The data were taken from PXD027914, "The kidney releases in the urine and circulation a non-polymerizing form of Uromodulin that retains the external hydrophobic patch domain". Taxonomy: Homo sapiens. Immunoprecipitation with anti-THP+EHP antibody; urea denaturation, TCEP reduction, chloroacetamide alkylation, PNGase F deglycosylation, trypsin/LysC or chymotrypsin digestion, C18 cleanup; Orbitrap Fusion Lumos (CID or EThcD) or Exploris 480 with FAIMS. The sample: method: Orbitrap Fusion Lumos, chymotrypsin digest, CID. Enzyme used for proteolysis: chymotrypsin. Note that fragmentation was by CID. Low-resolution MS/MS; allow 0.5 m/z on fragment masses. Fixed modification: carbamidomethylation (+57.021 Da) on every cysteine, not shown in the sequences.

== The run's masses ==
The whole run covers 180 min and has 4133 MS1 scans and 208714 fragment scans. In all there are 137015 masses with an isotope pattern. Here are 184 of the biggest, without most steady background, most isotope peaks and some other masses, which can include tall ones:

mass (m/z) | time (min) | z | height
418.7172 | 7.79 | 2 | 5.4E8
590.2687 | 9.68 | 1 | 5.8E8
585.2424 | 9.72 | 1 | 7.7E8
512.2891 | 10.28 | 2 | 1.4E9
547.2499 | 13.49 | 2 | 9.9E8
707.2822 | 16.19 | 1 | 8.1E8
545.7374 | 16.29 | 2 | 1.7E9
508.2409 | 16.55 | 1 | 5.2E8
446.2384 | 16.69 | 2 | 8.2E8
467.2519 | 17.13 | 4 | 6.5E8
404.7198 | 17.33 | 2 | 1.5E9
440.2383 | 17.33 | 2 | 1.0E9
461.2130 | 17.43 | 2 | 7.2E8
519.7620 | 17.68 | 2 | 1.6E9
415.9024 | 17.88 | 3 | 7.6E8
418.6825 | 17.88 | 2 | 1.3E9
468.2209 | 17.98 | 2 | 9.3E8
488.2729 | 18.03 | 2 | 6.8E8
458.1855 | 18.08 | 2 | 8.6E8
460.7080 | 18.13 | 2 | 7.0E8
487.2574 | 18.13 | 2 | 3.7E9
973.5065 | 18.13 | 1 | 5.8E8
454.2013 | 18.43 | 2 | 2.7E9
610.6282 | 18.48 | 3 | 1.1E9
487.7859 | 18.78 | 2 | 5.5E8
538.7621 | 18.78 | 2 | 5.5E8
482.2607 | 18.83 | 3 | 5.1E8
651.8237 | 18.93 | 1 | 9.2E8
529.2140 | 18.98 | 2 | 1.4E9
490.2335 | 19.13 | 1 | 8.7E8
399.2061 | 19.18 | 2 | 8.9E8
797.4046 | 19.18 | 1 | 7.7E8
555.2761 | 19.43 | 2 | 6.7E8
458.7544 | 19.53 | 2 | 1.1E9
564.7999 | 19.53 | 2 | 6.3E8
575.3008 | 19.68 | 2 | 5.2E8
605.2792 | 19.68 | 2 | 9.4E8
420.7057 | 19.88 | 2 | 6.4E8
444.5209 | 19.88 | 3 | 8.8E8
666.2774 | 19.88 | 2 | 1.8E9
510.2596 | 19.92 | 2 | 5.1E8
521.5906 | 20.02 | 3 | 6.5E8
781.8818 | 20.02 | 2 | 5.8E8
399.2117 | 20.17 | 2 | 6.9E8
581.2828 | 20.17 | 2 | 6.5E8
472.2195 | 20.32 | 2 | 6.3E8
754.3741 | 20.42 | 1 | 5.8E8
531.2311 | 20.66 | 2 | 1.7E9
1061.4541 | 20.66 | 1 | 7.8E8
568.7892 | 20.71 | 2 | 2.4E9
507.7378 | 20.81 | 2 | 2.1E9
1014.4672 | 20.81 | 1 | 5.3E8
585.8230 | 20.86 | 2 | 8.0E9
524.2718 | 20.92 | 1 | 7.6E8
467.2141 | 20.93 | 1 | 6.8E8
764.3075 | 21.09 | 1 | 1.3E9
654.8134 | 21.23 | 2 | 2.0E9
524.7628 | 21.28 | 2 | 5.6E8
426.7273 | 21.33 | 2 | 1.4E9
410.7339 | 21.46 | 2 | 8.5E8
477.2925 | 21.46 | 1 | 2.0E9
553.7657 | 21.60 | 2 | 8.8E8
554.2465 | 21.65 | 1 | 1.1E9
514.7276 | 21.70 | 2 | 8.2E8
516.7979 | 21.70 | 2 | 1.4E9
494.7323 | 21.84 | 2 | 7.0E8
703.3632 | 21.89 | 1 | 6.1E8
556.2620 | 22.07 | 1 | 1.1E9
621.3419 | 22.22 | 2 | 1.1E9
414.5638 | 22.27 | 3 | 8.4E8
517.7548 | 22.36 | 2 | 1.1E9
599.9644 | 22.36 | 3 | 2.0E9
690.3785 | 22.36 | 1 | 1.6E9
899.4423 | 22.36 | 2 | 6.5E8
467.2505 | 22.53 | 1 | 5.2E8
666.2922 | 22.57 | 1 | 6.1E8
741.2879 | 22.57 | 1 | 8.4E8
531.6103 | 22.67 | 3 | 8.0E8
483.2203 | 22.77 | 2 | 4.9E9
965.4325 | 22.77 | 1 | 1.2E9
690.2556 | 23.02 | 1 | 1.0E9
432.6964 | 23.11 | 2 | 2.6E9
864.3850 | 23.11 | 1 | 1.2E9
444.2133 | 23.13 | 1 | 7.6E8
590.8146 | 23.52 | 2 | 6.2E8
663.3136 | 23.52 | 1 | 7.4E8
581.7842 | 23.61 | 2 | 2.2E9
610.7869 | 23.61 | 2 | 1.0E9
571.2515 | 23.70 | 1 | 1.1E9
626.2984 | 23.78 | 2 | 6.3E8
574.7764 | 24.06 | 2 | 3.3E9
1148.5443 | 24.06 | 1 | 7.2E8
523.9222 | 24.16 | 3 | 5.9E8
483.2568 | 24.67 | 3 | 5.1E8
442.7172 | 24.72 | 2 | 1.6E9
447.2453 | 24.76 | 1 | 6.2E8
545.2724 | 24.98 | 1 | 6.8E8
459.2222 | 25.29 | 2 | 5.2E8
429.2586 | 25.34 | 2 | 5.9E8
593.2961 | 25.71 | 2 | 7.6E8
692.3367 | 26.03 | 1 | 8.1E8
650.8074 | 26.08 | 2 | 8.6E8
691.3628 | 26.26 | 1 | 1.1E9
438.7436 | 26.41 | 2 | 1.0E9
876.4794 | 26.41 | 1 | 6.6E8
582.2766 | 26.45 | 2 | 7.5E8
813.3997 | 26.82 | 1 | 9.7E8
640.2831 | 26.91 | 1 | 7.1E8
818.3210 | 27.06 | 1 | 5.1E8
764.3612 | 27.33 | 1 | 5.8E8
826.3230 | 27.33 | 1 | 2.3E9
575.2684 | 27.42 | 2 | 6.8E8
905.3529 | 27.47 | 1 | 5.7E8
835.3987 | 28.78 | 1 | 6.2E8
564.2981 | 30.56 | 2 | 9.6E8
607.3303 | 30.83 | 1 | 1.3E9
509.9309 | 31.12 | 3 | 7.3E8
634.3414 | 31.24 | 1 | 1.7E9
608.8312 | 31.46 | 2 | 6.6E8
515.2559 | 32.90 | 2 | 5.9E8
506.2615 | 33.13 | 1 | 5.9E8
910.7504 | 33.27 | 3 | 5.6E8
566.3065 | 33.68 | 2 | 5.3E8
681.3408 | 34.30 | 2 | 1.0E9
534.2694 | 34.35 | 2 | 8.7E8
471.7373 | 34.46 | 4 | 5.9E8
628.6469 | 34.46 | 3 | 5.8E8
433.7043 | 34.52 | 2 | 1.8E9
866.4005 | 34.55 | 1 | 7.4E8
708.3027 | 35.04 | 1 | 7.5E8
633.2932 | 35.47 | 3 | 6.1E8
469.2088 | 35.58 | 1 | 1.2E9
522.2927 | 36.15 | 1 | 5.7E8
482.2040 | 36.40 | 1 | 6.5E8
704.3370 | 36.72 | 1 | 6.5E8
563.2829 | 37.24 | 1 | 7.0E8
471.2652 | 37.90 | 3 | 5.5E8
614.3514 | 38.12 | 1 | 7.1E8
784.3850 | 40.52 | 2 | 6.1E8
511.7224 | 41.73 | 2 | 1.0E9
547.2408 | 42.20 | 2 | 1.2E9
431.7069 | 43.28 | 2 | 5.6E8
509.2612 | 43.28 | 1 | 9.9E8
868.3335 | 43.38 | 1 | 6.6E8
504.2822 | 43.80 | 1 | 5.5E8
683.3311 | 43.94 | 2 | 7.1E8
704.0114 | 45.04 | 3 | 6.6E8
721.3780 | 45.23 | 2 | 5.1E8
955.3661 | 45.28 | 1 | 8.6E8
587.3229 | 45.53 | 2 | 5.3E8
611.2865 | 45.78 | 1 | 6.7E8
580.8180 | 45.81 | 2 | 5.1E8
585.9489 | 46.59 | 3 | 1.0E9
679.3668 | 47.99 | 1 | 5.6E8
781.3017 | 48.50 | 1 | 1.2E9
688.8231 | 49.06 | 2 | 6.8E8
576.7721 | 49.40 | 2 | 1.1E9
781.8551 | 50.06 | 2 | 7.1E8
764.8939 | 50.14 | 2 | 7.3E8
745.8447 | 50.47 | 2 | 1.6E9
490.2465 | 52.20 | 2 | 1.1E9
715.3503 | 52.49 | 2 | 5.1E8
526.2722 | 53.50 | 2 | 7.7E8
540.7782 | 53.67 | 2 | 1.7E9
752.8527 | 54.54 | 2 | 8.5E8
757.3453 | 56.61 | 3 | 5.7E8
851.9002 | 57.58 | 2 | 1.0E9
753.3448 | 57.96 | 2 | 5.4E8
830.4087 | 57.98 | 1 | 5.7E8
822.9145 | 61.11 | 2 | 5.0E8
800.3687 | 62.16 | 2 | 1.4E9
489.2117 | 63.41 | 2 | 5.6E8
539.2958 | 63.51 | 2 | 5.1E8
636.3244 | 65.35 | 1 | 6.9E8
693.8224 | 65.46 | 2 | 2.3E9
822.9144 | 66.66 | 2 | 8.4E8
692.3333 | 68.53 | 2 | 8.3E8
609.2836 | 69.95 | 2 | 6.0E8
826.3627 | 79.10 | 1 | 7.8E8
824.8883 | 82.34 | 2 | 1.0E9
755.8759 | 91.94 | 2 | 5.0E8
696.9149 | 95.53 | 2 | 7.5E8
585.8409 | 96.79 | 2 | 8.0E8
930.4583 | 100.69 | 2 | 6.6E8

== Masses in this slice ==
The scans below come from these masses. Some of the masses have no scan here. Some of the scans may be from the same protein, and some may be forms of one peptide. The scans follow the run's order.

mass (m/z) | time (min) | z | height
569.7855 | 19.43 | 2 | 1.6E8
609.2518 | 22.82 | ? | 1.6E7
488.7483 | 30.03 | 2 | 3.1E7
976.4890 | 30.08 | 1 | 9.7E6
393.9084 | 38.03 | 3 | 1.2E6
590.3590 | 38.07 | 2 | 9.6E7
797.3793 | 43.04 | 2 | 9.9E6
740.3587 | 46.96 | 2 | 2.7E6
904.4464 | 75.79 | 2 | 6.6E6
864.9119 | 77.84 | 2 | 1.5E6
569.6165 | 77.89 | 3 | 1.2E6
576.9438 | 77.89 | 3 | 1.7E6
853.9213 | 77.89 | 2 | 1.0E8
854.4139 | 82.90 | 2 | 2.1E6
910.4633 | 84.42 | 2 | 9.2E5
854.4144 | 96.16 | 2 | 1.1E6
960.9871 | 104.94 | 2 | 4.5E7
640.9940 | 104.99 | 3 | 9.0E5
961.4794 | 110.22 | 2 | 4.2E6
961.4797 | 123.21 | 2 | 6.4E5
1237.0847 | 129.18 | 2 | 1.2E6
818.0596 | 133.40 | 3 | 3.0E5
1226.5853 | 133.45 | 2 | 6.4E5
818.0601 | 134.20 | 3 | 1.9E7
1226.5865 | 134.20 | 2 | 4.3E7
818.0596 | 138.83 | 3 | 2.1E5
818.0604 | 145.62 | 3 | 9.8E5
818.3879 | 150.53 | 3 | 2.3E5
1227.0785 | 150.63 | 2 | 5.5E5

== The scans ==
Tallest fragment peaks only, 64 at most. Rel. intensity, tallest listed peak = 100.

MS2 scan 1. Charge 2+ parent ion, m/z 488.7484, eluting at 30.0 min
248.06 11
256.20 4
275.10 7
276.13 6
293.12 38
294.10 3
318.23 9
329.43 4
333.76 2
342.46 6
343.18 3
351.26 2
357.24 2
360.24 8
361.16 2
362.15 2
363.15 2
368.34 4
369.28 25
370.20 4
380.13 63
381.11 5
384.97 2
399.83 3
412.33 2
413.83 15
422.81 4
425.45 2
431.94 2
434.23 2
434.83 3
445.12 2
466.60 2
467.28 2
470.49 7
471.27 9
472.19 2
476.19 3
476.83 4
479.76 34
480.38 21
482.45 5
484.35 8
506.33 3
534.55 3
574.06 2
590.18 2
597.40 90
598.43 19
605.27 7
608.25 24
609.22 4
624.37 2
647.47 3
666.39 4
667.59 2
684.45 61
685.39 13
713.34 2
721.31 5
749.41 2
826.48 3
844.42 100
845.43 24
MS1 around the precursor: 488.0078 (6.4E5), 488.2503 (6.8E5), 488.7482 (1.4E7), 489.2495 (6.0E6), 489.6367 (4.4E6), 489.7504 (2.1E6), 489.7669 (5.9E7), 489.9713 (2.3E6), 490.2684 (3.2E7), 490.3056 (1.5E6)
Identified fragments:
- 256.20: b2
- 275.10: y2-H2O
- 293.12: y2
- 351.26: b3-H2O
- 362.15: y3-H2O
- 363.15: y3-NH3
- 369.28: b3
- 370.20: b3 iso1
- 380.13: y3
- 381.11: y3 iso1
- 467.28: b4-NH3
- 476.19: y4-NH3
- 479.76: p-H2O^2
- 484.35: b4
- 597.40: b5
- 598.43: b5 iso1
- 608.25: y5
- 609.22: y5 iso1
- 666.39: b6-H2O
- 684.45: b6
- 685.39: b6 iso1
- 721.31: y6
- 826.48: b7-H2O
- 844.42: b7
- 845.43: b7 iso1
Proposed sequence: RVLDLSCN
Estimated probability: 99%

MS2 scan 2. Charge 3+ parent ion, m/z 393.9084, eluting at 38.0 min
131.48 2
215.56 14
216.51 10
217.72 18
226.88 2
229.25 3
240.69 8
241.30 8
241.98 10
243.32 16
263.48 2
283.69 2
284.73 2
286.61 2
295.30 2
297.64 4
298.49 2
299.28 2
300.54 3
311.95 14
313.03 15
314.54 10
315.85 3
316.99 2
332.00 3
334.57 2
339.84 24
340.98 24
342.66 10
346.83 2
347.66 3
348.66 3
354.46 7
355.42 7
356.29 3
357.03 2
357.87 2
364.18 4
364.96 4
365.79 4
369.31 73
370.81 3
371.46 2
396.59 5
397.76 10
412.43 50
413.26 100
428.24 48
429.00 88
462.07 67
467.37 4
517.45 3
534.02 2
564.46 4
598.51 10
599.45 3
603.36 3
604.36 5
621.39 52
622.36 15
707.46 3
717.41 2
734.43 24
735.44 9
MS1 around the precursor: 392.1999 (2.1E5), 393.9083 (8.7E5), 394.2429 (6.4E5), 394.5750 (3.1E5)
Identified fragments:
- 243.32: y2-NH3 or y7^3
- 357.03: b3
- 412.43: y8^2
- 428.24: y4
- 462.07: y9^2
- 598.51: y6
- 599.45: y6 iso1
- 734.43: b7-H2O
- 735.44: b7-H2O iso1
Proposed sequence: EQVPKGLPAKL
Estimated probability: 99%

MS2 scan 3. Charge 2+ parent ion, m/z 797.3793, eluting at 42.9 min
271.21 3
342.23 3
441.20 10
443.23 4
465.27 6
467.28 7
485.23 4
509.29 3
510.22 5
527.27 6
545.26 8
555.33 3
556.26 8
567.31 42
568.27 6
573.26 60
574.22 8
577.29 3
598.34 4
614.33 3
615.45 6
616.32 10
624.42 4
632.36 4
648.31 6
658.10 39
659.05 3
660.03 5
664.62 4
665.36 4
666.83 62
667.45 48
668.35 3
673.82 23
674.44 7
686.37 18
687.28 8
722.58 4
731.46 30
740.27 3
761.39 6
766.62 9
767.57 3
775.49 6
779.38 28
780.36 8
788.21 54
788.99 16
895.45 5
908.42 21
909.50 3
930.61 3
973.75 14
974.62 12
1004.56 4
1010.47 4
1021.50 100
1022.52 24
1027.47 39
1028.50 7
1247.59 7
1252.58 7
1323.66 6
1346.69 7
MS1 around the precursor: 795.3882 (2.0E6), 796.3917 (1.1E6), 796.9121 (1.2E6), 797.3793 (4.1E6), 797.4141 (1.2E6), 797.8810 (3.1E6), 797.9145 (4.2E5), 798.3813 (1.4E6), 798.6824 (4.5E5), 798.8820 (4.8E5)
Identified fragments:
- 271.21: b2
- 342.23: b3
- 555.33: y5-H2O
- 556.26: y5-NH3
- 567.31: b5
- 568.27: b5 iso1
- 573.26: y5
- 574.22: y5 iso1
- 673.82: b12^2
- 686.37: y6
- 687.28: y6 iso1
- 731.46: b13^2 or y13-H2O^2
- 761.39: b7-H2O
- 779.38: b7
- 780.36: b7 iso1
- 788.21: p-H2O^2
- 908.42: b8
- 909.50: b8 iso1
- 1004.56: b9-NH3
- 1010.47: y9-NH3
- 1021.50: b9
- 1022.52: b9 iso1
- 1027.47: y9
- 1028.50: y9 iso1
- 1247.59: b11
- 1252.58: y11
- 1323.66: y12
- 1346.69: b12
Proposed sequence: NRAPQPDELPEVDN
Estimated probability: 99%

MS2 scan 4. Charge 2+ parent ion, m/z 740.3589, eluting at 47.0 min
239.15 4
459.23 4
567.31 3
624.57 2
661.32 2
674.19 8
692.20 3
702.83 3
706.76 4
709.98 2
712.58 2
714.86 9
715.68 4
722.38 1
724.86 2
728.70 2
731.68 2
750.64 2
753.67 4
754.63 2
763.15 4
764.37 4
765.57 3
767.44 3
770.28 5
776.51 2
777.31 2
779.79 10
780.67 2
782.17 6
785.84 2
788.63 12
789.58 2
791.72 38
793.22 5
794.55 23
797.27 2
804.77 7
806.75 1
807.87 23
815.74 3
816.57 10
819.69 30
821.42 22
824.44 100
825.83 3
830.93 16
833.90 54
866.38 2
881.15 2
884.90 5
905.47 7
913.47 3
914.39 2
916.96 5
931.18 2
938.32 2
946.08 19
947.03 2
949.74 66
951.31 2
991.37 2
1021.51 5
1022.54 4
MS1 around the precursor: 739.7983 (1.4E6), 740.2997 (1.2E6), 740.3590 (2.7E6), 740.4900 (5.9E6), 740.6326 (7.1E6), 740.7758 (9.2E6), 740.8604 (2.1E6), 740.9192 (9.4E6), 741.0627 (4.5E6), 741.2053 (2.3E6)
Identified fragments:
- 459.23: y4
- 567.31: b5
- 674.19: b12^2
- 731.68: p-H2O^2
- 779.79: b7
- 780.67: b7 iso1
- 816.57: y7
- 913.47: y8
- 914.39: y8 iso1
Proposed sequence: NRAPQPDELPEVD
Estimated probability: 35%

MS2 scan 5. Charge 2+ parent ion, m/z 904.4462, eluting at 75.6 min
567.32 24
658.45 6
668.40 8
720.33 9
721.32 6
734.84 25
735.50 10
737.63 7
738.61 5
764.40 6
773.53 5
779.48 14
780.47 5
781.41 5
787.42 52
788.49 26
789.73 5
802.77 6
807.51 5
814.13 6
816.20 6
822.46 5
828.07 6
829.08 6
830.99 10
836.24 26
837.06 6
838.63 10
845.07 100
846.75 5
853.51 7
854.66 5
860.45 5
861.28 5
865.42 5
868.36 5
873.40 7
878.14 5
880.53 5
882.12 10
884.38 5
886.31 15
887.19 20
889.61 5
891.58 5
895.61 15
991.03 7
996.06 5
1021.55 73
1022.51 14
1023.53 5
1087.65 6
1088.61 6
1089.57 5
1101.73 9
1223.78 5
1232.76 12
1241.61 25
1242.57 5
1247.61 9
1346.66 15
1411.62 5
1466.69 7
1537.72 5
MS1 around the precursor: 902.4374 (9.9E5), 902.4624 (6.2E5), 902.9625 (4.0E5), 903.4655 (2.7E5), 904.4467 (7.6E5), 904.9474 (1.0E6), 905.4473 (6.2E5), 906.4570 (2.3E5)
Compared with scan 3, this peptide measures about 214.13 Da heavier. Shared peaks include scan 3's b5, b7, b9, b11 and b12. Moved by the same mass: scan 3's y5 to 787.42 (y7 here), y9 to 1241.61 (y11 here), y11 to 1466.69 (y13 here), y12 to 1537.72 (y14 here).
Identified fragments:
- 567.32: b5
- 779.48: b7
- 780.47: b7 iso1
- 787.42: y7
- 788.49: y7 iso1
- 838.63: y15-H2O^2
- 845.07: b15^2
- 895.61: p-H2O^2
- 1021.55: b9
- 1022.51: b9 iso1
- 1241.61: y11
- 1242.57: y11 iso1
- 1247.61: b11
- 1346.66: b12
- 1466.69: y13
- 1537.72: y14
Proposed sequence: NRAPQPDELPEVDNLT
Estimated probability: 99%

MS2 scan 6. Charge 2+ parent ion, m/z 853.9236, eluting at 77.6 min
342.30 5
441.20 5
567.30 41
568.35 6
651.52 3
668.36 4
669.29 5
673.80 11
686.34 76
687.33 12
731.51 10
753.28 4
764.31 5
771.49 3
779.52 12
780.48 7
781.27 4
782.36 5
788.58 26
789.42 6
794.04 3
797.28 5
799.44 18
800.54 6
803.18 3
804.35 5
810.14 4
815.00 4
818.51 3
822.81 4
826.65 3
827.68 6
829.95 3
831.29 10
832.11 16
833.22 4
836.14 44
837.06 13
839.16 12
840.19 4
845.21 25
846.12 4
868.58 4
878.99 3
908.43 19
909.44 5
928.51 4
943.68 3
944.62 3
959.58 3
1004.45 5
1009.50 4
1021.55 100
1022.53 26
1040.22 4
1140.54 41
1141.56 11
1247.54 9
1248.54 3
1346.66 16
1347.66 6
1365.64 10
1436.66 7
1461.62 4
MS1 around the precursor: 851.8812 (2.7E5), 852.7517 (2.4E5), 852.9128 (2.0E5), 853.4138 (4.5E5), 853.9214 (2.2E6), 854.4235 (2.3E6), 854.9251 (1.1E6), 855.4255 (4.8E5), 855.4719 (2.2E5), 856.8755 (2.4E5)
Relative to scan 5, the neutral mass is about 101.05 Da lighter. Shared peaks include that scan's b5, b9, b11 and b12. Moved by the same mass: scan 5's y7 to 686.34 (y6 here), y11 to 1140.54 (y10 here), y13 to 1365.64 (y12 here), y14 to 1436.66 (y13 here).
Identified fragments:
- 342.30: b3
- 567.30: b5
- 568.35: b5 iso1
- 668.36: y6-H2O
- 669.29: y6-NH3
- 673.80: b12^2
- 686.34: y6
- 687.33: y6 iso1
- 731.51: b13^2
- 779.52: b7 or b14-H2O^2
- 782.36: y7-NH3
- 788.58: b14^2 or y14-NH3^2
- 799.44: y7
- 800.54: y7 iso1
- 845.21: p-H2O^2
- 908.43: b8
- 909.44: b8 iso1
- 928.51: y8
- 1004.45: b9-NH3
- 1021.55: b9
- 1022.53: b9 iso1
- 1140.54: y10
- 1141.56: y10 iso1
- 1247.54: b11
- 1248.54: b11 iso1
- 1346.66: b12
- 1365.64: y12
- 1436.66: y13
- 1461.62: b13
Proposed sequence: NRAPQPDELPEVDNL
Estimated probability: 99%

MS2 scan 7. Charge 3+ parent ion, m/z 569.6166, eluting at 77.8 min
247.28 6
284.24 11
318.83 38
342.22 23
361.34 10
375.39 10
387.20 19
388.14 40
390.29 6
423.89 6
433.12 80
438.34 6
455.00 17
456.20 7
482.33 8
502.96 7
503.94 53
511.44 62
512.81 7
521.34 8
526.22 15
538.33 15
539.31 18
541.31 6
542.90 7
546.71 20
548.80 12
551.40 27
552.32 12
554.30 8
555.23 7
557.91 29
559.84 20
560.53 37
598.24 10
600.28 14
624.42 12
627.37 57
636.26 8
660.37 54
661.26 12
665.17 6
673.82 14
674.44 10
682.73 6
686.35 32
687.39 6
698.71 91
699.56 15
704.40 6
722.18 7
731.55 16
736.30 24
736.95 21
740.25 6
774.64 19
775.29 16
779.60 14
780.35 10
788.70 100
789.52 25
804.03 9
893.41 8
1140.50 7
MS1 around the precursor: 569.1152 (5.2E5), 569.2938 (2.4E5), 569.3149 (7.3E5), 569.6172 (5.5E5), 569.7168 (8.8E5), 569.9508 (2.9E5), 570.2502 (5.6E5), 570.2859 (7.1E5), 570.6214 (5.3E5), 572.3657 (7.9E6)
Same neutral mass as scan 6, in a different charge state and at about the same time. Recurring here: that scan's b3, b12^2, b13^2, y6 and y10.
Identified fragments:
- 284.24: b5^2
- 342.22: b3
- 361.34: y3
- 390.29: b7^2
- 455.00: b8^2
- 511.44: b9^2
- 539.31: a5
- 559.84: b10^2
- 624.42: b11^2
- 673.82: b12^2
- 686.35: y6
- 687.39: y6 iso1
- 731.55: b13^2
- 779.60: b14-H2O^2 or b7
- 788.70: b14^2
- 1140.50: y10
Proposed sequence: NRAPQPDELPEVDNL
Estimated probability: 99%

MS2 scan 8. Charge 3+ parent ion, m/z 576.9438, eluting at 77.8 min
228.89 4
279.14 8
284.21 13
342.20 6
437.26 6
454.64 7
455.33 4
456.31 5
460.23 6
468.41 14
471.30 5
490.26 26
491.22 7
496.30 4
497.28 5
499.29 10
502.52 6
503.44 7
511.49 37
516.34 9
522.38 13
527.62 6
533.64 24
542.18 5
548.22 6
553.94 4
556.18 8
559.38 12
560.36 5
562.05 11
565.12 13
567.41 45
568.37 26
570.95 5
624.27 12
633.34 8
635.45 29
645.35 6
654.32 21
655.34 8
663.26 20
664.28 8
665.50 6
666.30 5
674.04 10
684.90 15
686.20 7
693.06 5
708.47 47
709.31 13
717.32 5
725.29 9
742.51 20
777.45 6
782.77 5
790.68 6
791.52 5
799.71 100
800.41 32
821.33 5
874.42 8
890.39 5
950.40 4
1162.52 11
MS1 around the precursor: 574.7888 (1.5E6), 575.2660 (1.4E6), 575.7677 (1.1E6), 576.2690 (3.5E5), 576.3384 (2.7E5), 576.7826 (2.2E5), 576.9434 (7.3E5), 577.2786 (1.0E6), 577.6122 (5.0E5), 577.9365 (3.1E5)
Relative to scan 6, this peptide measures about 21.98 Da heavier. Recurring here: that scan's b3 and b5. Moved by the same mass, divided by the ion's charge: scan 6's b12^2 to 684.90, b13^2 to 742.51, y6 to 708.47, y8 to 950.40, y10 to 1162.52.
Identified fragments:
- 284.21: b5^2
- 342.20: b3
- 460.23: y4
- 511.49: b9^2
- 567.41: b5
- 635.45: b11^2
- 684.90: b12^2
- 708.47: y6
- 709.31: y6 iso1
- 742.51: b13^2
- 799.71: b14^2
- 950.40: y8
- 1162.52: y10
Proposed sequence: NRAPQPDELPEVDNL plus a sodium ion in place of a proton (+21.982 Da), site not determined
Estimated probability: 90%

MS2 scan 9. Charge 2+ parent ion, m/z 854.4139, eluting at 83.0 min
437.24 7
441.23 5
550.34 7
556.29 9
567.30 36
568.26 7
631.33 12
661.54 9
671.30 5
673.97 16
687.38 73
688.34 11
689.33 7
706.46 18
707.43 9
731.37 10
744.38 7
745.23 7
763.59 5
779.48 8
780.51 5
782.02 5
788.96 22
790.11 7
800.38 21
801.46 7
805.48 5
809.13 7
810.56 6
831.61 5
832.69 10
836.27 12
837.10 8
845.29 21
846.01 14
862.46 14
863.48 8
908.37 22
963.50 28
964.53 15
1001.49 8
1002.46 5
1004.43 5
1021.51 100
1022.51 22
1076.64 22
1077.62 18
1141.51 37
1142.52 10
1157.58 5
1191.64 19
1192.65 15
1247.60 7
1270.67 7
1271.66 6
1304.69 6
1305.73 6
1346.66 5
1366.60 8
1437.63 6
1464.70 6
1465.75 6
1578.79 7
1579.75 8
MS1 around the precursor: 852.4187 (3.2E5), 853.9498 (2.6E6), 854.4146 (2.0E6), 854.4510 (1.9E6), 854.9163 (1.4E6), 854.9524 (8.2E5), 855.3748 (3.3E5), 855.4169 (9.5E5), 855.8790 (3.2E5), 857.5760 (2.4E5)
Against scan 6, this peptide measures about 0.98 Da heavier. The peaks in common include scan 6's b5, b8, b9, b11, b12, b12^2 and b13^2.
Identified fragments:
- 550.34: b5-NH3
- 567.30: b5
- 568.26: b5 iso1
- 673.97: b12^2
- 687.38: y6
- 688.34: y6 iso1
- 731.37: b13^2
- 779.48: b7
- 800.38: y7
- 801.46: y7 iso1
- 845.29: p-H2O^2
- 908.37: b8
- 1004.43: b9-NH3
- 1021.51: b9
- 1022.51: b9 iso1
- 1141.51: y10
- 1142.52: y10 iso1
- 1247.60: b11
- 1346.66: b12
- 1366.60: y12
- 1437.63: y13
Proposed sequence: NRAPQPDELPEVDN(+0.98)L
Estimated probability: 98%

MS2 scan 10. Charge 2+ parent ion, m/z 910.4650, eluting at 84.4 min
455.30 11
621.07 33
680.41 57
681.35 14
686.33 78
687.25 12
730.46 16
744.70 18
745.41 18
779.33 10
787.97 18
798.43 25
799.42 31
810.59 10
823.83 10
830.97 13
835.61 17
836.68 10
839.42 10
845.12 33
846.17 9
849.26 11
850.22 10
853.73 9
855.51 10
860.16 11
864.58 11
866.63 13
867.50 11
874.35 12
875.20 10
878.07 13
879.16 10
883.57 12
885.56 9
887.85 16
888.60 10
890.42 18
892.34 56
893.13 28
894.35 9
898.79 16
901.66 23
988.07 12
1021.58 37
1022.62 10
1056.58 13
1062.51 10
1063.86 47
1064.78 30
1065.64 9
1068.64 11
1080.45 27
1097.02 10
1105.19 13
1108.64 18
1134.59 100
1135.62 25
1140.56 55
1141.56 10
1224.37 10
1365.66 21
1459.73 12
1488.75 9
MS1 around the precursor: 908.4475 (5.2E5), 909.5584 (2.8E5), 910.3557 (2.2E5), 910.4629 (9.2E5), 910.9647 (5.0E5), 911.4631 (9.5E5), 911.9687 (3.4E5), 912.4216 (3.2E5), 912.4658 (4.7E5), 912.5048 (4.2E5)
Compared with scan 6, this peptide measures about 113.08 Da heavier. Recurring here: scan 6's y6, y7, y10 and y12. Moved by the same mass: scan 6's b3 to 455.30 (b4 here), b5 to 680.41 (b6 here), b8 to 1021.58 (b9 here), b9 to 1134.59 (b10 here), b12 to 1459.73 (b13 here).
Identified fragments:
- 455.30: b4
- 680.41: b6
- 681.35: b6 iso1
- 686.33: y6
- 687.25: y6 iso1
- 787.97: b14^2 or y14-H2O^2
- 799.42: y7
- 845.12: b15^2 or y15-H2O^2
- 892.34: b8
- 901.66: p-H2O^2
- 1021.58: b9
- 1022.62: b9 iso1
- 1134.59: b10
- 1135.62: b10 iso1
- 1140.56: y10
- 1141.56: y10 iso1
- 1365.66: y12
- 1459.73: b13
Proposed sequence: LNRAPQPDELPEVDNL
Estimated probability: 99%

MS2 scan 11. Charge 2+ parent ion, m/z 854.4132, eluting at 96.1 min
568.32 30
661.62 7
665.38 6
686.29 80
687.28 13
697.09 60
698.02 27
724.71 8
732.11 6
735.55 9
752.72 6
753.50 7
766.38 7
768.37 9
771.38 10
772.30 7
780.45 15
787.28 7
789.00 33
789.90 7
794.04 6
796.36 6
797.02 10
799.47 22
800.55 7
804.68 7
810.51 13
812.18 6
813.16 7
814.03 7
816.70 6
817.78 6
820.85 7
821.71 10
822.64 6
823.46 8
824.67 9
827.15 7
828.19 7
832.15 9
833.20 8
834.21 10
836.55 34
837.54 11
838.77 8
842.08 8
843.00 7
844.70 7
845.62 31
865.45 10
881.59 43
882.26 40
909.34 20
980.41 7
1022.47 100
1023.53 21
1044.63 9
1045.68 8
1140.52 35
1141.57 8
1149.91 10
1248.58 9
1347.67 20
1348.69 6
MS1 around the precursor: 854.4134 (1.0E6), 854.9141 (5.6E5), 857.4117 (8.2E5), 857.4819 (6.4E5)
Against scan 6, this peptide measures about 0.98 Da heavier. Shared peaks include that scan's y6, y7 and y10.
Identified fragments:
- 568.32: b5
- 665.38: b6
- 686.29: y6
- 687.28: y6 iso1
- 780.45: b7
- 789.00: b14^2
- 797.02: y14^2
- 799.47: y7
- 800.55: y7 iso1
- 845.62: p-H2O^2
- 909.34: b8
- 1022.47: b9
- 1023.53: b9 iso1
- 1140.52: y10
- 1141.57: y10 iso1
- 1248.58: b11
- 1347.67: b12
Proposed sequence: N(+0.98)RAPQPDELPEVDNL
Estimated probability: 85%
Lower-ranked matches: NRAPQ(+0.98)PDELPEVDNL (prob. 10%)

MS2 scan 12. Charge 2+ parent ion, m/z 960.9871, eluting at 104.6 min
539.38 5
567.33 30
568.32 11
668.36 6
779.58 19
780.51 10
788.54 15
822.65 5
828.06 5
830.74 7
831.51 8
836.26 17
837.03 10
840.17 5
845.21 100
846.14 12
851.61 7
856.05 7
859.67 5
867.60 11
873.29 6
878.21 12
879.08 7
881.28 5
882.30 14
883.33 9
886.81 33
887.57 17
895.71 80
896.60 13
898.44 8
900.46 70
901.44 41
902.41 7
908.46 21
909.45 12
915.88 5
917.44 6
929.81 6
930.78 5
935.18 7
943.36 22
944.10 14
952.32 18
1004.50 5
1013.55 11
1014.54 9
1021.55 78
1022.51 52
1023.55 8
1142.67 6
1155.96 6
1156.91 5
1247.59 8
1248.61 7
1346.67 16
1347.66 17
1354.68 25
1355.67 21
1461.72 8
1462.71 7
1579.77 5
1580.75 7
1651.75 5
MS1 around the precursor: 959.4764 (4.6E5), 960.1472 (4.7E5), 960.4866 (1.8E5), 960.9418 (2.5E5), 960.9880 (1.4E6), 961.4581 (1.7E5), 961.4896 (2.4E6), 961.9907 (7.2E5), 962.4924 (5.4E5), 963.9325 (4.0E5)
Relative to scan 5, this peptide measures about 113.08 Da heavier. Shared peaks include scan 5's b5, b9, b11, b12 and b15^2. Moved by the same mass: scan 5's y7 to 900.46 (y8 here), y11 to 1354.68 (y12 here), y13 to 1579.77 (y14 here).
Identified fragments:
- 539.38: a5
- 567.33: b5
- 568.32: b5 iso1
- 779.58: b7 or b14-H2O^2
- 788.54: b14^2
- 845.21: b15^2
- 895.71: b16^2
- 900.46: y8
- 901.44: y8 iso1
- 908.46: b8
- 909.45: b8 iso1
- 952.32: p-H2O^2
- 1004.50: b9-NH3
- 1013.55: y9
- 1014.54: y9 iso1
- 1021.55: b9
- 1022.51: b9 iso1
- 1142.67: y10
- 1247.59: b11
- 1248.61: b11 iso1
- 1346.67: b12
- 1354.68: y12
- 1355.67: y12 iso1
- 1461.72: b13
- 1462.71: b13 iso1
- 1579.77: y14
Proposed sequence: NRAPQPDELPEVDNLTL
Estimated probability: 99%

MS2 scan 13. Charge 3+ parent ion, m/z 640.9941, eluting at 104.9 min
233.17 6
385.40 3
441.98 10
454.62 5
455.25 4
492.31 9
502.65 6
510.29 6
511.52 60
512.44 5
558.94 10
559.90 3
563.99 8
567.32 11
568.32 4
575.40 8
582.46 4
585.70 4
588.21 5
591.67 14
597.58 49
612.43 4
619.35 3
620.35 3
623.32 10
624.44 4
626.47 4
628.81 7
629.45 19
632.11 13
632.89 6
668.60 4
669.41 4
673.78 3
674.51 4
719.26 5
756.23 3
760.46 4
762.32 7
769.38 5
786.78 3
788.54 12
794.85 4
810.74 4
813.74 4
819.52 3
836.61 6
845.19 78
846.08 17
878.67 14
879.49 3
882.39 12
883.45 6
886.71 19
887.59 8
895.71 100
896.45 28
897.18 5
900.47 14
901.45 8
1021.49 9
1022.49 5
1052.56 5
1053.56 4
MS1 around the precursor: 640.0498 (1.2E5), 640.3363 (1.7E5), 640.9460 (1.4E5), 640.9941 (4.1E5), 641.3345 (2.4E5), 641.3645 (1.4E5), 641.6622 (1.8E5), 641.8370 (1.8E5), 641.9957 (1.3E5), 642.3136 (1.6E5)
Same neutral mass as scan 12, in a different charge state and at about the same time. Recurring here: scan 12's b5, b9, b14^2, b15^2, b16^2 and y8.
Identified fragments:
- 233.17: y2
- 511.52: b9^2
- 567.32: b5
- 568.32: b5 iso1
- 575.40: y5
- 762.32: b7-NH3
- 788.54: b14^2
- 845.19: b15^2
- 882.39: y8-H2O
- 883.45: y8-H2O iso1
- 886.71: b16-H2O^2
- 895.71: b16^2
- 900.47: y8
- 901.45: y8 iso1
- 1021.49: b9
- 1022.49: b9 iso1
Proposed sequence: NRAPQPDELPEVDNLTL
Estimated probability: 99%

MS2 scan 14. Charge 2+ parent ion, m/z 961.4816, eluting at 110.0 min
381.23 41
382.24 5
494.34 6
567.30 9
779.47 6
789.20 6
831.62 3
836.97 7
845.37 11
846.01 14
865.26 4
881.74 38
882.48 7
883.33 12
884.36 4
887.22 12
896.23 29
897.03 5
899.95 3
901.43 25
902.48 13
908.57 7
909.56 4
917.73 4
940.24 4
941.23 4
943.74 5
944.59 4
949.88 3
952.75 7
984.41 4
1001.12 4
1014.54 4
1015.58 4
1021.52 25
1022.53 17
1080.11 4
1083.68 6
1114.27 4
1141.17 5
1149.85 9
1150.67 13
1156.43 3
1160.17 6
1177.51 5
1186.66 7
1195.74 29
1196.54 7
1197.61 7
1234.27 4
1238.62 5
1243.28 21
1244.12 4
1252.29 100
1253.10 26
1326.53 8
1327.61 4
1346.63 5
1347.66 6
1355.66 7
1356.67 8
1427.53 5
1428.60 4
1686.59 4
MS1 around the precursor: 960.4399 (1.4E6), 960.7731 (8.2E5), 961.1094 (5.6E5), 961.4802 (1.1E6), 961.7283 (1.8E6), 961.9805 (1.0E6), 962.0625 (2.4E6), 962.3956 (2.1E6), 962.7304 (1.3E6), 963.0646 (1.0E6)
Against scan 13, this peptide measures about 0.99 Da heavier. Recurring here: that scan's b5, b9 and b15^2.
Identified fragments:
- 567.30: b5
- 779.47: b7
- 845.37: b15^2
- 901.43: y8
- 902.48: y8 iso1
- 908.57: b8
- 909.56: b8 iso1
- 1014.54: y9
- 1021.52: b9
- 1022.53: b9 iso1
- 1346.63: b12
- 1355.66: y12
- 1356.67: y12 iso1
Proposed sequence: NRAPQPDELPEVDN(+0.98)LTL
Estimated probability: 90%

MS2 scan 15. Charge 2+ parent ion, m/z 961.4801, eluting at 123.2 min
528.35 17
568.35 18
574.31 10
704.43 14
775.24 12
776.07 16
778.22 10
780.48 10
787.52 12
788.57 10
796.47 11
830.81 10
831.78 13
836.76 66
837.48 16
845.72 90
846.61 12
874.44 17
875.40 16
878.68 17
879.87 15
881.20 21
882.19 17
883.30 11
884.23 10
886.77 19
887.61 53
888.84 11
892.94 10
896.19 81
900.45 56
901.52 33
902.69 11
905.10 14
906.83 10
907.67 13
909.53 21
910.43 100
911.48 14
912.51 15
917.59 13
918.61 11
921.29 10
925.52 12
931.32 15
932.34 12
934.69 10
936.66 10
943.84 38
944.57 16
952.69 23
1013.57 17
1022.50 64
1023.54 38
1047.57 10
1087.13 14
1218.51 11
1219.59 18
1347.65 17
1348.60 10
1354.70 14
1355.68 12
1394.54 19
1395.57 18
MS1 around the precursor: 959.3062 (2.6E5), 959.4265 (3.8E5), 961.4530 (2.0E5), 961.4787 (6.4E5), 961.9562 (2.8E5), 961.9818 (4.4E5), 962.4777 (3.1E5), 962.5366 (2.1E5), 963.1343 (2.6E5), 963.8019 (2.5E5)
Against scan 12, this peptide measures about 0.99 Da heavier. The peaks in common include scan 12's b16^2, y8, y9 and y12.
Identified fragments:
- 568.35: b5
- 845.72: b15^2
- 896.19: b16^2
- 900.45: y8
- 901.52: y8 iso1
- 909.53: b8
- 952.69: p-H2O^2
- 1013.57: y9
- 1022.50: b9
- 1023.54: b9 iso1
- 1347.65: b12
- 1348.60: b12 iso1
- 1354.70: y12
- 1355.68: y12 iso1
Proposed sequence: N(+0.98)RAPQPDELPEVDNLTL
Estimated probability: 75%
Lower-ranked matches: NRAPQ(+0.98)PDELPEVDNLTL (prob. 20%)

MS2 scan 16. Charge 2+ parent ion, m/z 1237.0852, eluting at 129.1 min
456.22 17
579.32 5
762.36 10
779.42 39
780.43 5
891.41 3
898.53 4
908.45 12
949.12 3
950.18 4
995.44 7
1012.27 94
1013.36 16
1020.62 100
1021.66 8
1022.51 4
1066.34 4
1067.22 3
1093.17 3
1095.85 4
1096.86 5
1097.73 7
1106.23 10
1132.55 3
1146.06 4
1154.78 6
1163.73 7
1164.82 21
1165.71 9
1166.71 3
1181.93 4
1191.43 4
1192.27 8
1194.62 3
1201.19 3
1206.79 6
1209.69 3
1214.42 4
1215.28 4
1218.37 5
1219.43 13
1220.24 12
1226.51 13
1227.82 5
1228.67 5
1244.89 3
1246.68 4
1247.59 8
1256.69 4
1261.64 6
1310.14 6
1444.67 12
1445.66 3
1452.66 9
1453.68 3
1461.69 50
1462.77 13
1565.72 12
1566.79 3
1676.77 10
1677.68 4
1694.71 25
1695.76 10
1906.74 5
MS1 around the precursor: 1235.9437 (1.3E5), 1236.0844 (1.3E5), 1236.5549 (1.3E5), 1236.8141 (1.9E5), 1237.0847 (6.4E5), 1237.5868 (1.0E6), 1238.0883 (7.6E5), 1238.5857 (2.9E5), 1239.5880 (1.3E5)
Identified fragments:
- 762.36: b7-NH3
- 779.42: b7
- 780.43: b7 iso1
- 891.41: b8-NH3
- 898.53: y8
- 908.45: b8
- 995.44: y9-NH3
- 1012.27: y9
- 1013.36: y9 iso1
- 1020.62: b18^2
- 1106.23: b20^2
- 1226.51: y11
- 1247.59: b11
- 1444.67: b13-NH3
- 1445.66: b13-NH3 iso1
- 1452.66: y13
- 1453.68: y13 iso1
- 1461.69: b13
- 1462.77: b13 iso1
- 1565.72: y14
- 1566.79: y14 iso1
- 1676.77: y15-H2O
- 1694.71: y15
- 1695.76: y15 iso1
- 1906.74: y17
Proposed sequence: NRAPQPDELPEVDNLTLDGNPF and a sodium ion in place of a proton (+21.982 Da), position not fixed by the fragments
Estimated probability: 40%

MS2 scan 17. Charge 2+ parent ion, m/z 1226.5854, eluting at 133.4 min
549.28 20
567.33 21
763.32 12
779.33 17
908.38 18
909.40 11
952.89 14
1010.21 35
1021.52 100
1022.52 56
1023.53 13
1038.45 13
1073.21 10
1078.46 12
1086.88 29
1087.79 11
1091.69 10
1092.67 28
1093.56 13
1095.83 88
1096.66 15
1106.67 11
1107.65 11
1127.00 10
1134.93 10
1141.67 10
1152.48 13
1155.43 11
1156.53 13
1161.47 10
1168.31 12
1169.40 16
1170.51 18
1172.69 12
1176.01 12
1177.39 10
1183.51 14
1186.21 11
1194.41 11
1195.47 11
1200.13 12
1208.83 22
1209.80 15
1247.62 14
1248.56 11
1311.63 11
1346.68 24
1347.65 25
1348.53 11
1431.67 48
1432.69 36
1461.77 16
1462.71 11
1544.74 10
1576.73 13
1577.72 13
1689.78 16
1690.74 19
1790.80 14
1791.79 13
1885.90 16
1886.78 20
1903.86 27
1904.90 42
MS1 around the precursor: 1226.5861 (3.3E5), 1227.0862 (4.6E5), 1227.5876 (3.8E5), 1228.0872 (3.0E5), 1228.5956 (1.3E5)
Against scan 14, this peptide measures about 530.21 Da heavier. Recurring here: scan 14's b5, b7, b8, b9 and b12. Moved by the same mass: scan 14's y8 to 1431.67 (y13 here), y9 to 1544.74 (y14 here), y12 to 1885.90 (y17 here).
Identified fragments:
- 549.28: y5 or b5-H2O
- 567.33: b5
- 763.32: y7
- 779.33: b7
- 908.38: b8
- 909.40: b8 iso1
- 1010.21: b18^2
- 1021.52: b9
- 1022.52: b9 iso1
- 1038.45: b19^2
- 1095.83: b20^2
- 1247.62: b11
- 1248.56: b11 iso1
- 1346.68: b12
- 1431.67: y13
- 1432.69: y13 iso1
- 1461.77: b13
- 1462.71: b13 iso1
- 1544.74: y14
- 1576.73: b14
- 1577.72: b14 iso1
- 1689.78: b15
- 1690.74: b15 iso1
- 1790.80: b16
- 1791.79: b16 iso1
- 1885.90: y17
- 1903.86: b17
Proposed sequence: NRAPQPDELPEVDN(+0.98)LTLDGNPF
Estimated probability: 95%

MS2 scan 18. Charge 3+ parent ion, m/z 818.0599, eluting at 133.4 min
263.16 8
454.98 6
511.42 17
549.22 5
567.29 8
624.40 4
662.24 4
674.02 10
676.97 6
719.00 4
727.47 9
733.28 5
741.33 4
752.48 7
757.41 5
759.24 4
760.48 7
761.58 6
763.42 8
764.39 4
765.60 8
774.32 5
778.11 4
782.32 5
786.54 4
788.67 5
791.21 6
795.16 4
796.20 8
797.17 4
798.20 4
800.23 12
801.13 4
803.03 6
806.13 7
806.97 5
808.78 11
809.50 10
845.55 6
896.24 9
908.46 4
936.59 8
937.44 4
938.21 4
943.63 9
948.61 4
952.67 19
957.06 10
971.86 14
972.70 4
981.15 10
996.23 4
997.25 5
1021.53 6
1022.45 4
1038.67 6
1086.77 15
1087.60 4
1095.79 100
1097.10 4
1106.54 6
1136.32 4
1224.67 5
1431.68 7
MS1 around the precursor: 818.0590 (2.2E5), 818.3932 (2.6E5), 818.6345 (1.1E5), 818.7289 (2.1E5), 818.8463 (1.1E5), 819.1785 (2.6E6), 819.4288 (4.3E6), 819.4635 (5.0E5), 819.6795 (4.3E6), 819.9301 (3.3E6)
Same neutral mass as scan 17, in a different charge state and at about the same time. Recurring here: that scan's b5, b8, b9, b19^2, b20^2, y7 and y13.
Identified fragments:
- 263.16: y2
- 511.42: b9^2
- 567.29: b5
- 624.40: b11^2
- 662.24: y6
- 674.02: b12^2
- 763.42: y7
- 764.39: y7 iso1
- 845.55: b15^2
- 896.24: b16^2
- 908.46: b8
- 943.63: b17-H2O^2
- 952.67: b17^2
- 1021.53: b9
- 1022.45: b9 iso1
- 1038.67: b19^2
- 1086.77: b20-H2O^2
- 1095.79: b20^2
- 1106.54: y10
- 1431.68: y13
Proposed sequence: NRAPQPDELPEVDN(+0.98)LTLDGNPF
Estimated probability: 90%

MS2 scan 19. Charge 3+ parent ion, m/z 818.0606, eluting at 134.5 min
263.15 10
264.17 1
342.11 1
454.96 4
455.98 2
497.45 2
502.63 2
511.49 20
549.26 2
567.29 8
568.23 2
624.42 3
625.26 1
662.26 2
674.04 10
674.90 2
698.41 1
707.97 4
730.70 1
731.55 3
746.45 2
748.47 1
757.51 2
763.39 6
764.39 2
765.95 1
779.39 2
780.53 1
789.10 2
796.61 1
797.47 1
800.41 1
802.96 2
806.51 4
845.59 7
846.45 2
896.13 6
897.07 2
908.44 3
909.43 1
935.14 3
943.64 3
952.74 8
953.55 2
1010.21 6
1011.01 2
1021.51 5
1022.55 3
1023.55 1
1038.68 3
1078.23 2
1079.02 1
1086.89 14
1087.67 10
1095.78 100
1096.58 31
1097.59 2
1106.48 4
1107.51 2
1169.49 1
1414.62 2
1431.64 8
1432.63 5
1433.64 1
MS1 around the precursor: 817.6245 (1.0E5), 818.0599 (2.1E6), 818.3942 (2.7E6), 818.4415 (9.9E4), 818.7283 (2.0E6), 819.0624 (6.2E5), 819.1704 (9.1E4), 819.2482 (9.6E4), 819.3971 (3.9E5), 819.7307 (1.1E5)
The same precursor as scan 18. The peaks in common include scan 18's b17^2, b19^2, b20^2, y2, y6, y7, y10 and y13.
Identified fragments:
- 263.15: y2
- 454.96: b8^2
- 511.49: b9^2
- 567.29: b5
- 568.23: b5 iso1
- 624.42: b11^2
- 662.26: y6
- 674.04: b12^2
- 731.55: b13^2
- 763.39: y7
- 764.39: y7 iso1
- 845.59: b15^2
- 896.13: b16^2
- 908.44: b8
- 909.43: b8 iso1
- 952.74: b17^2
- 1010.21: b18^2
- 1021.51: b9
- 1022.55: b9 iso1
- 1038.68: b19^2
- 1086.89: b20-H2O^2 or b20-NH3^2
- 1095.78: b20^2
- 1106.48: y10
- 1107.51: y10 iso1
- 1431.64: y13
- 1432.63: y13 iso1
Proposed sequence: NRAPQPDELPEVDN(+0.98)LTLDGNPF
Estimated probability: 95%

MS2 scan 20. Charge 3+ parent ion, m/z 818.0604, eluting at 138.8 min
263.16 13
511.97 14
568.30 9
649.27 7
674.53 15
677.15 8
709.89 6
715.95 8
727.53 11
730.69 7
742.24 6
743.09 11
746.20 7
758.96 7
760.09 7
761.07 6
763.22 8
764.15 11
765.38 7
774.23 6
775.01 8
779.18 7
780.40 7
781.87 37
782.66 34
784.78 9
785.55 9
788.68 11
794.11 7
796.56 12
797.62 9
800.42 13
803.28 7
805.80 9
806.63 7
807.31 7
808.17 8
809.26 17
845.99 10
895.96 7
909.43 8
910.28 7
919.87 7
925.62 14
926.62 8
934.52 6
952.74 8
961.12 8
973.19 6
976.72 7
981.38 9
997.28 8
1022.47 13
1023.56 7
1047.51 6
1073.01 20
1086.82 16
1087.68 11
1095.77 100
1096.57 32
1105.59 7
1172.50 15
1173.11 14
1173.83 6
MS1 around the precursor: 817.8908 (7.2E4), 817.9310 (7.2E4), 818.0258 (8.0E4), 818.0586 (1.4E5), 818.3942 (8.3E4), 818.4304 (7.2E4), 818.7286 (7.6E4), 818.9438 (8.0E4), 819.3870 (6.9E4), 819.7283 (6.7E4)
Same precursor as scan 19, but 4 min later. A modification may sit on another residue here, which would move the fragments between the two sites. The peaks in common include that scan's b9^2, b12^2, b16^2, b17^2, b20^2, y2 and y7.
Identified fragments:
- 263.16: y2
- 511.97: b9^2
- 568.30: b5
- 674.53: b12^2
- 763.22: y7
- 780.40: b7
- 788.68: b14^2
- 895.96: b16^2
- 909.43: b8
- 952.74: b17^2
- 1022.47: b9
- 1023.56: b9 iso1
- 1095.77: b20^2
- 1105.59: y10
Proposed sequence: N(+0.98)RAPQPDELPEVDNLTLDGNPF
Estimated probability: 70%
Lower-ranked matches: NRAPQ(+0.98)PDELPEVDNLTLDGNPF (prob. 15%)

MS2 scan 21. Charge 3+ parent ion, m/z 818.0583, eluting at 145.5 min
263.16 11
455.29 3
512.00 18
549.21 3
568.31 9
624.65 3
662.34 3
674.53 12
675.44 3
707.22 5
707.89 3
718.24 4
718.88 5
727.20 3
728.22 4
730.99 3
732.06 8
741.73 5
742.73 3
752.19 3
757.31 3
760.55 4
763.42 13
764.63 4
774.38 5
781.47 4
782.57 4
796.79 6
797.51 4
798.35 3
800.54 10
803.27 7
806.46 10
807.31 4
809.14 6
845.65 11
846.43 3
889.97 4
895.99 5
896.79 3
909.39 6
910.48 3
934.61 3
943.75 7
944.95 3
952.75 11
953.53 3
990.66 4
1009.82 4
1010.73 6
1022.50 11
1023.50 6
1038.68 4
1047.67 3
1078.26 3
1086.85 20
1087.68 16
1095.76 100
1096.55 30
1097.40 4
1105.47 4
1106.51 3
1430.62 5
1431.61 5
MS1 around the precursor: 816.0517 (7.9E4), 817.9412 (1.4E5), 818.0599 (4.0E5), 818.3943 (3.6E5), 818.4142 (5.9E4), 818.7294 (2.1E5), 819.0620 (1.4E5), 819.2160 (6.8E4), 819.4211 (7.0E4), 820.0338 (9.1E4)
Same neutral mass as scan 17, at another charge, but 12 min later. A modification may sit on another residue here, which would move the fragments between the two sites. Shared peaks include that scan's b19^2, b20^2 and y7.
Identified fragments:
- 263.16: y2
- 455.29: b8^2
- 512.00: b9^2
- 549.21: y5
- 568.31: b5
- 662.34: y6
- 674.53: b12^2
- 732.06: b13^2
- 763.42: y7
- 845.65: b15^2
- 895.99: b16^2
- 909.39: b8
- 910.48: b8 iso1
- 952.75: b17^2
- 1022.50: b9
- 1023.50: b9 iso1
- 1038.68: b19^2
- 1086.85: b20-H2O^2 or b20-NH3^2
- 1095.76: b20^2
- 1105.47: y10
- 1106.51: y10 iso1
- 1430.62: y13
- 1431.61: y13 iso1
Proposed sequence: N(+0.98)RAPQPDELPEVDNLTLDGNPF
Estimated probability: 80%
Lower-ranked matches: NRAPQ(+0.98)PDELPEVDNLTLDGNPF (prob. 20%)

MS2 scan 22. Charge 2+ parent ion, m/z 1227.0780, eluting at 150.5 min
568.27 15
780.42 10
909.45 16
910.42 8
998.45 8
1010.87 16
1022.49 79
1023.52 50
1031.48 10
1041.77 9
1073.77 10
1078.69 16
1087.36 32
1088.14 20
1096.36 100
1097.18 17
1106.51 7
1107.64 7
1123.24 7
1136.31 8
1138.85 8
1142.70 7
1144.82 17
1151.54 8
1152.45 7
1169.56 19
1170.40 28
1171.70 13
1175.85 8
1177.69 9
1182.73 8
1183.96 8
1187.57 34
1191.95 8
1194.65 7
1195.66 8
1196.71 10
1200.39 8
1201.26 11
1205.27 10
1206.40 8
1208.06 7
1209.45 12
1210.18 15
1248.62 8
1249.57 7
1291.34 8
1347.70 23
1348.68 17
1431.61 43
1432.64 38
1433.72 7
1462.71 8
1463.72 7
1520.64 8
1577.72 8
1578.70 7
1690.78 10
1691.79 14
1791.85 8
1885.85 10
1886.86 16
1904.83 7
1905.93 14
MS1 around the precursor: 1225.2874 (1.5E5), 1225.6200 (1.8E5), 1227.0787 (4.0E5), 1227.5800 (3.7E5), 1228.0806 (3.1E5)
Relative to scan 11, this peptide measures about 745.33 Da heavier. The peaks in common include scan 11's b5, b7, b8, b9, b11 and b12. Moved by the same mass, divided by the ion's charge: that scan's y6 to 1431.61 (y13 here), y10 to 1885.85 (y17 here), y14^2 to 1169.56 (y21^2 here).
Identified fragments:
- 568.27: b5
- 780.42: b7
- 909.45: b8
- 910.42: b8 iso1
- 1022.49: b9
- 1023.52: b9 iso1
- 1096.36: b20^2
- 1106.51: y10
- 1169.56: y21^2
- 1187.57: y11-H2O
- 1248.62: b11
- 1249.57: b11 iso1
- 1347.70: b12
- 1348.68: b12 iso1
- 1431.61: y13
- 1432.64: y13 iso1
- 1462.71: b13
- 1463.72: b13 iso1
- 1577.72: b14
- 1578.70: b14 iso1
- 1690.78: b15
- 1791.85: b16
- 1885.85: y17
- 1886.86: b17-H2O
- 1904.83: b17
Proposed sequence: N(+0.98)RAPQPDELPEVDN(+0.98)LTLDGNPF
Estimated probability: 90%
Lower-ranked matches: NRAPQ(+0.98)PDELPEVDN(+0.98)LTLDGNPF (prob. 10%)

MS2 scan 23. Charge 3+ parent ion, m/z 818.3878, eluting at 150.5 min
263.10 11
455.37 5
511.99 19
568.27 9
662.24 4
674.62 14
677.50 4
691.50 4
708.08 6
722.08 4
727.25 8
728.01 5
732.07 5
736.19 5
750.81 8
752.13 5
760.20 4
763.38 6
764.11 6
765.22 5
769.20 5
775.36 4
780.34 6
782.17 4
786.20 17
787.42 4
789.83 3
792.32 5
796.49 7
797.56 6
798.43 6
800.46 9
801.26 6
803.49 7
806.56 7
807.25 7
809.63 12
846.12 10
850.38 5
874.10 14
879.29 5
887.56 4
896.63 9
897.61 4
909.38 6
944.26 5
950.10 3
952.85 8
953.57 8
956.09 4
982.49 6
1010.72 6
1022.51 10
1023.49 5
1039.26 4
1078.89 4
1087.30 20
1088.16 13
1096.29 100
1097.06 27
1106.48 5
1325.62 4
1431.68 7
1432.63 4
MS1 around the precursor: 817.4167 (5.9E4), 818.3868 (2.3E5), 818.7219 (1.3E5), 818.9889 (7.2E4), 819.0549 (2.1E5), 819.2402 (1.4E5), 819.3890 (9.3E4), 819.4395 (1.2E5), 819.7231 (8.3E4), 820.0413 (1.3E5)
Same neutral mass as scan 22, in a different charge state and at about the same time. Recurring here: scan 22's b5, b7, b8, b9, b20^2, y10 and y13.
Identified fragments:
- 263.10: y2
- 455.37: b8^2
- 511.99: b9^2
- 568.27: b5
- 662.24: y6
- 674.62: b12^2
- 732.07: b13^2
- 780.34: b7
- 846.12: b15^2
- 896.63: b16^2
- 909.38: b8
- 952.85: b17^2
- 1010.72: b18^2
- 1022.51: b9
- 1023.49: b9 iso1
- 1039.26: b19^2
- 1087.30: b20-H2O^2
- 1096.29: b20^2
- 1106.48: y10
- 1431.68: y13
- 1432.63: y13 iso1
Proposed sequence: N(+0.98)RAPQPDELPEVDN(+0.98)LTLDGNPF
Estimated probability: 75%
Lower-ranked matches: NRAPQ(+0.98)PDELPEVDN(+0.98)LTLDGNPF (prob. 20%)

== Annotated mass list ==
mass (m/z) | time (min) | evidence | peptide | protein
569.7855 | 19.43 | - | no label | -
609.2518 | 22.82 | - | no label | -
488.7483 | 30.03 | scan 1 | RVLDLSCN | CD14 (or a close relative)
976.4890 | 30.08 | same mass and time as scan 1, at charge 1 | RVLDLSCN | CD14 (or a close relative)
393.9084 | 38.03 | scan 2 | EQVPKGLPAKL | CD14
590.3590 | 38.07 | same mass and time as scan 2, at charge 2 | EQVPKGLPAKL | CD14
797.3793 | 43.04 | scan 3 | NRAPQPDELPEVDN | CD14
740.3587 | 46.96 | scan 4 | NRAPQPDELPEVD (only a guess) | CD14, if the peptide is right
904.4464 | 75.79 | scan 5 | NRAPQPDELPEVDNLT | CD14
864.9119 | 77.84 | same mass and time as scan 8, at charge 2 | NRAPQPDELPEVDNL + a sodium ion in place of a proton (+21.982 Da) (site open) | CD14
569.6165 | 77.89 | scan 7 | NRAPQPDELPEVDNL | CD14
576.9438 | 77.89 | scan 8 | NRAPQPDELPEVDNL plus a sodium ion in place of a proton (+21.982 Da), site not determined | CD14
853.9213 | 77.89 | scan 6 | NRAPQPDELPEVDNL | CD14
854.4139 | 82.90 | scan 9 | NRAPQPDELPEVDN(+0.98)L | CD14
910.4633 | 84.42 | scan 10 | LNRAPQPDELPEVDNL | CD14
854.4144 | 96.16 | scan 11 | N(+0.98)RAPQPDELPEVDNL (site uncertain) | CD14
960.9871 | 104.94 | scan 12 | NRAPQPDELPEVDNLTL | CD14
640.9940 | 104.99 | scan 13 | NRAPQPDELPEVDNLTL | CD14
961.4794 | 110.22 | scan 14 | NRAPQPDELPEVDN(+0.98)LTL | CD14
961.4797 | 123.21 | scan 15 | N(+0.98)RAPQPDELPEVDNLTL (site uncertain) | CD14
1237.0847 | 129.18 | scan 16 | NRAPQPDELPEVDNLTLDGNPF, carrying a sodium ion in place of a proton (+21.982 Da) at an undetermined site (only a guess) | CD14, if the peptide is right
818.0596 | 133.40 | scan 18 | NRAPQPDELPEVDN(+0.98)LTLDGNPF | CD14
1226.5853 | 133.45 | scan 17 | NRAPQPDELPEVDN(+0.98)LTLDGNPF | CD14
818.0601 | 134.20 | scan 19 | NRAPQPDELPEVDN(+0.98)LTLDGNPF | CD14
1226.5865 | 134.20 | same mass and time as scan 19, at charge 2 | NRAPQPDELPEVDN(+0.98)LTLDGNPF | CD14
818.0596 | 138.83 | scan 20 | N(+0.98)RAPQPDELPEVDNLTLDGNPF (site uncertain) | CD14
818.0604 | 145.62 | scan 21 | N(+0.98)RAPQPDELPEVDNLTLDGNPF (site uncertain) | CD14
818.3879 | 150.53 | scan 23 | N(+0.98)RAPQPDELPEVDN(+0.98)LTLDGNPF (site uncertain) | CD14
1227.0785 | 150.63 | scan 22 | N(+0.98)RAPQPDELPEVDN(+0.98)LTLDGNPF (site uncertain) | CD14

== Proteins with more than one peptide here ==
- Scans 1, 2, 3, 5, 6, 7, 8, 9, 10, 11, 12, 13, 14, 15, 17, 18, 19, 20, 21, 22 and 23: 8 peptides of Monocyte differentiation antigen CD14 (CD14, P08571). These scans cover residues 289-307 and 309-331 of its 375 residues. 1 of the peptides could also come from a close relative. Scans 4 and 16 may belong here too.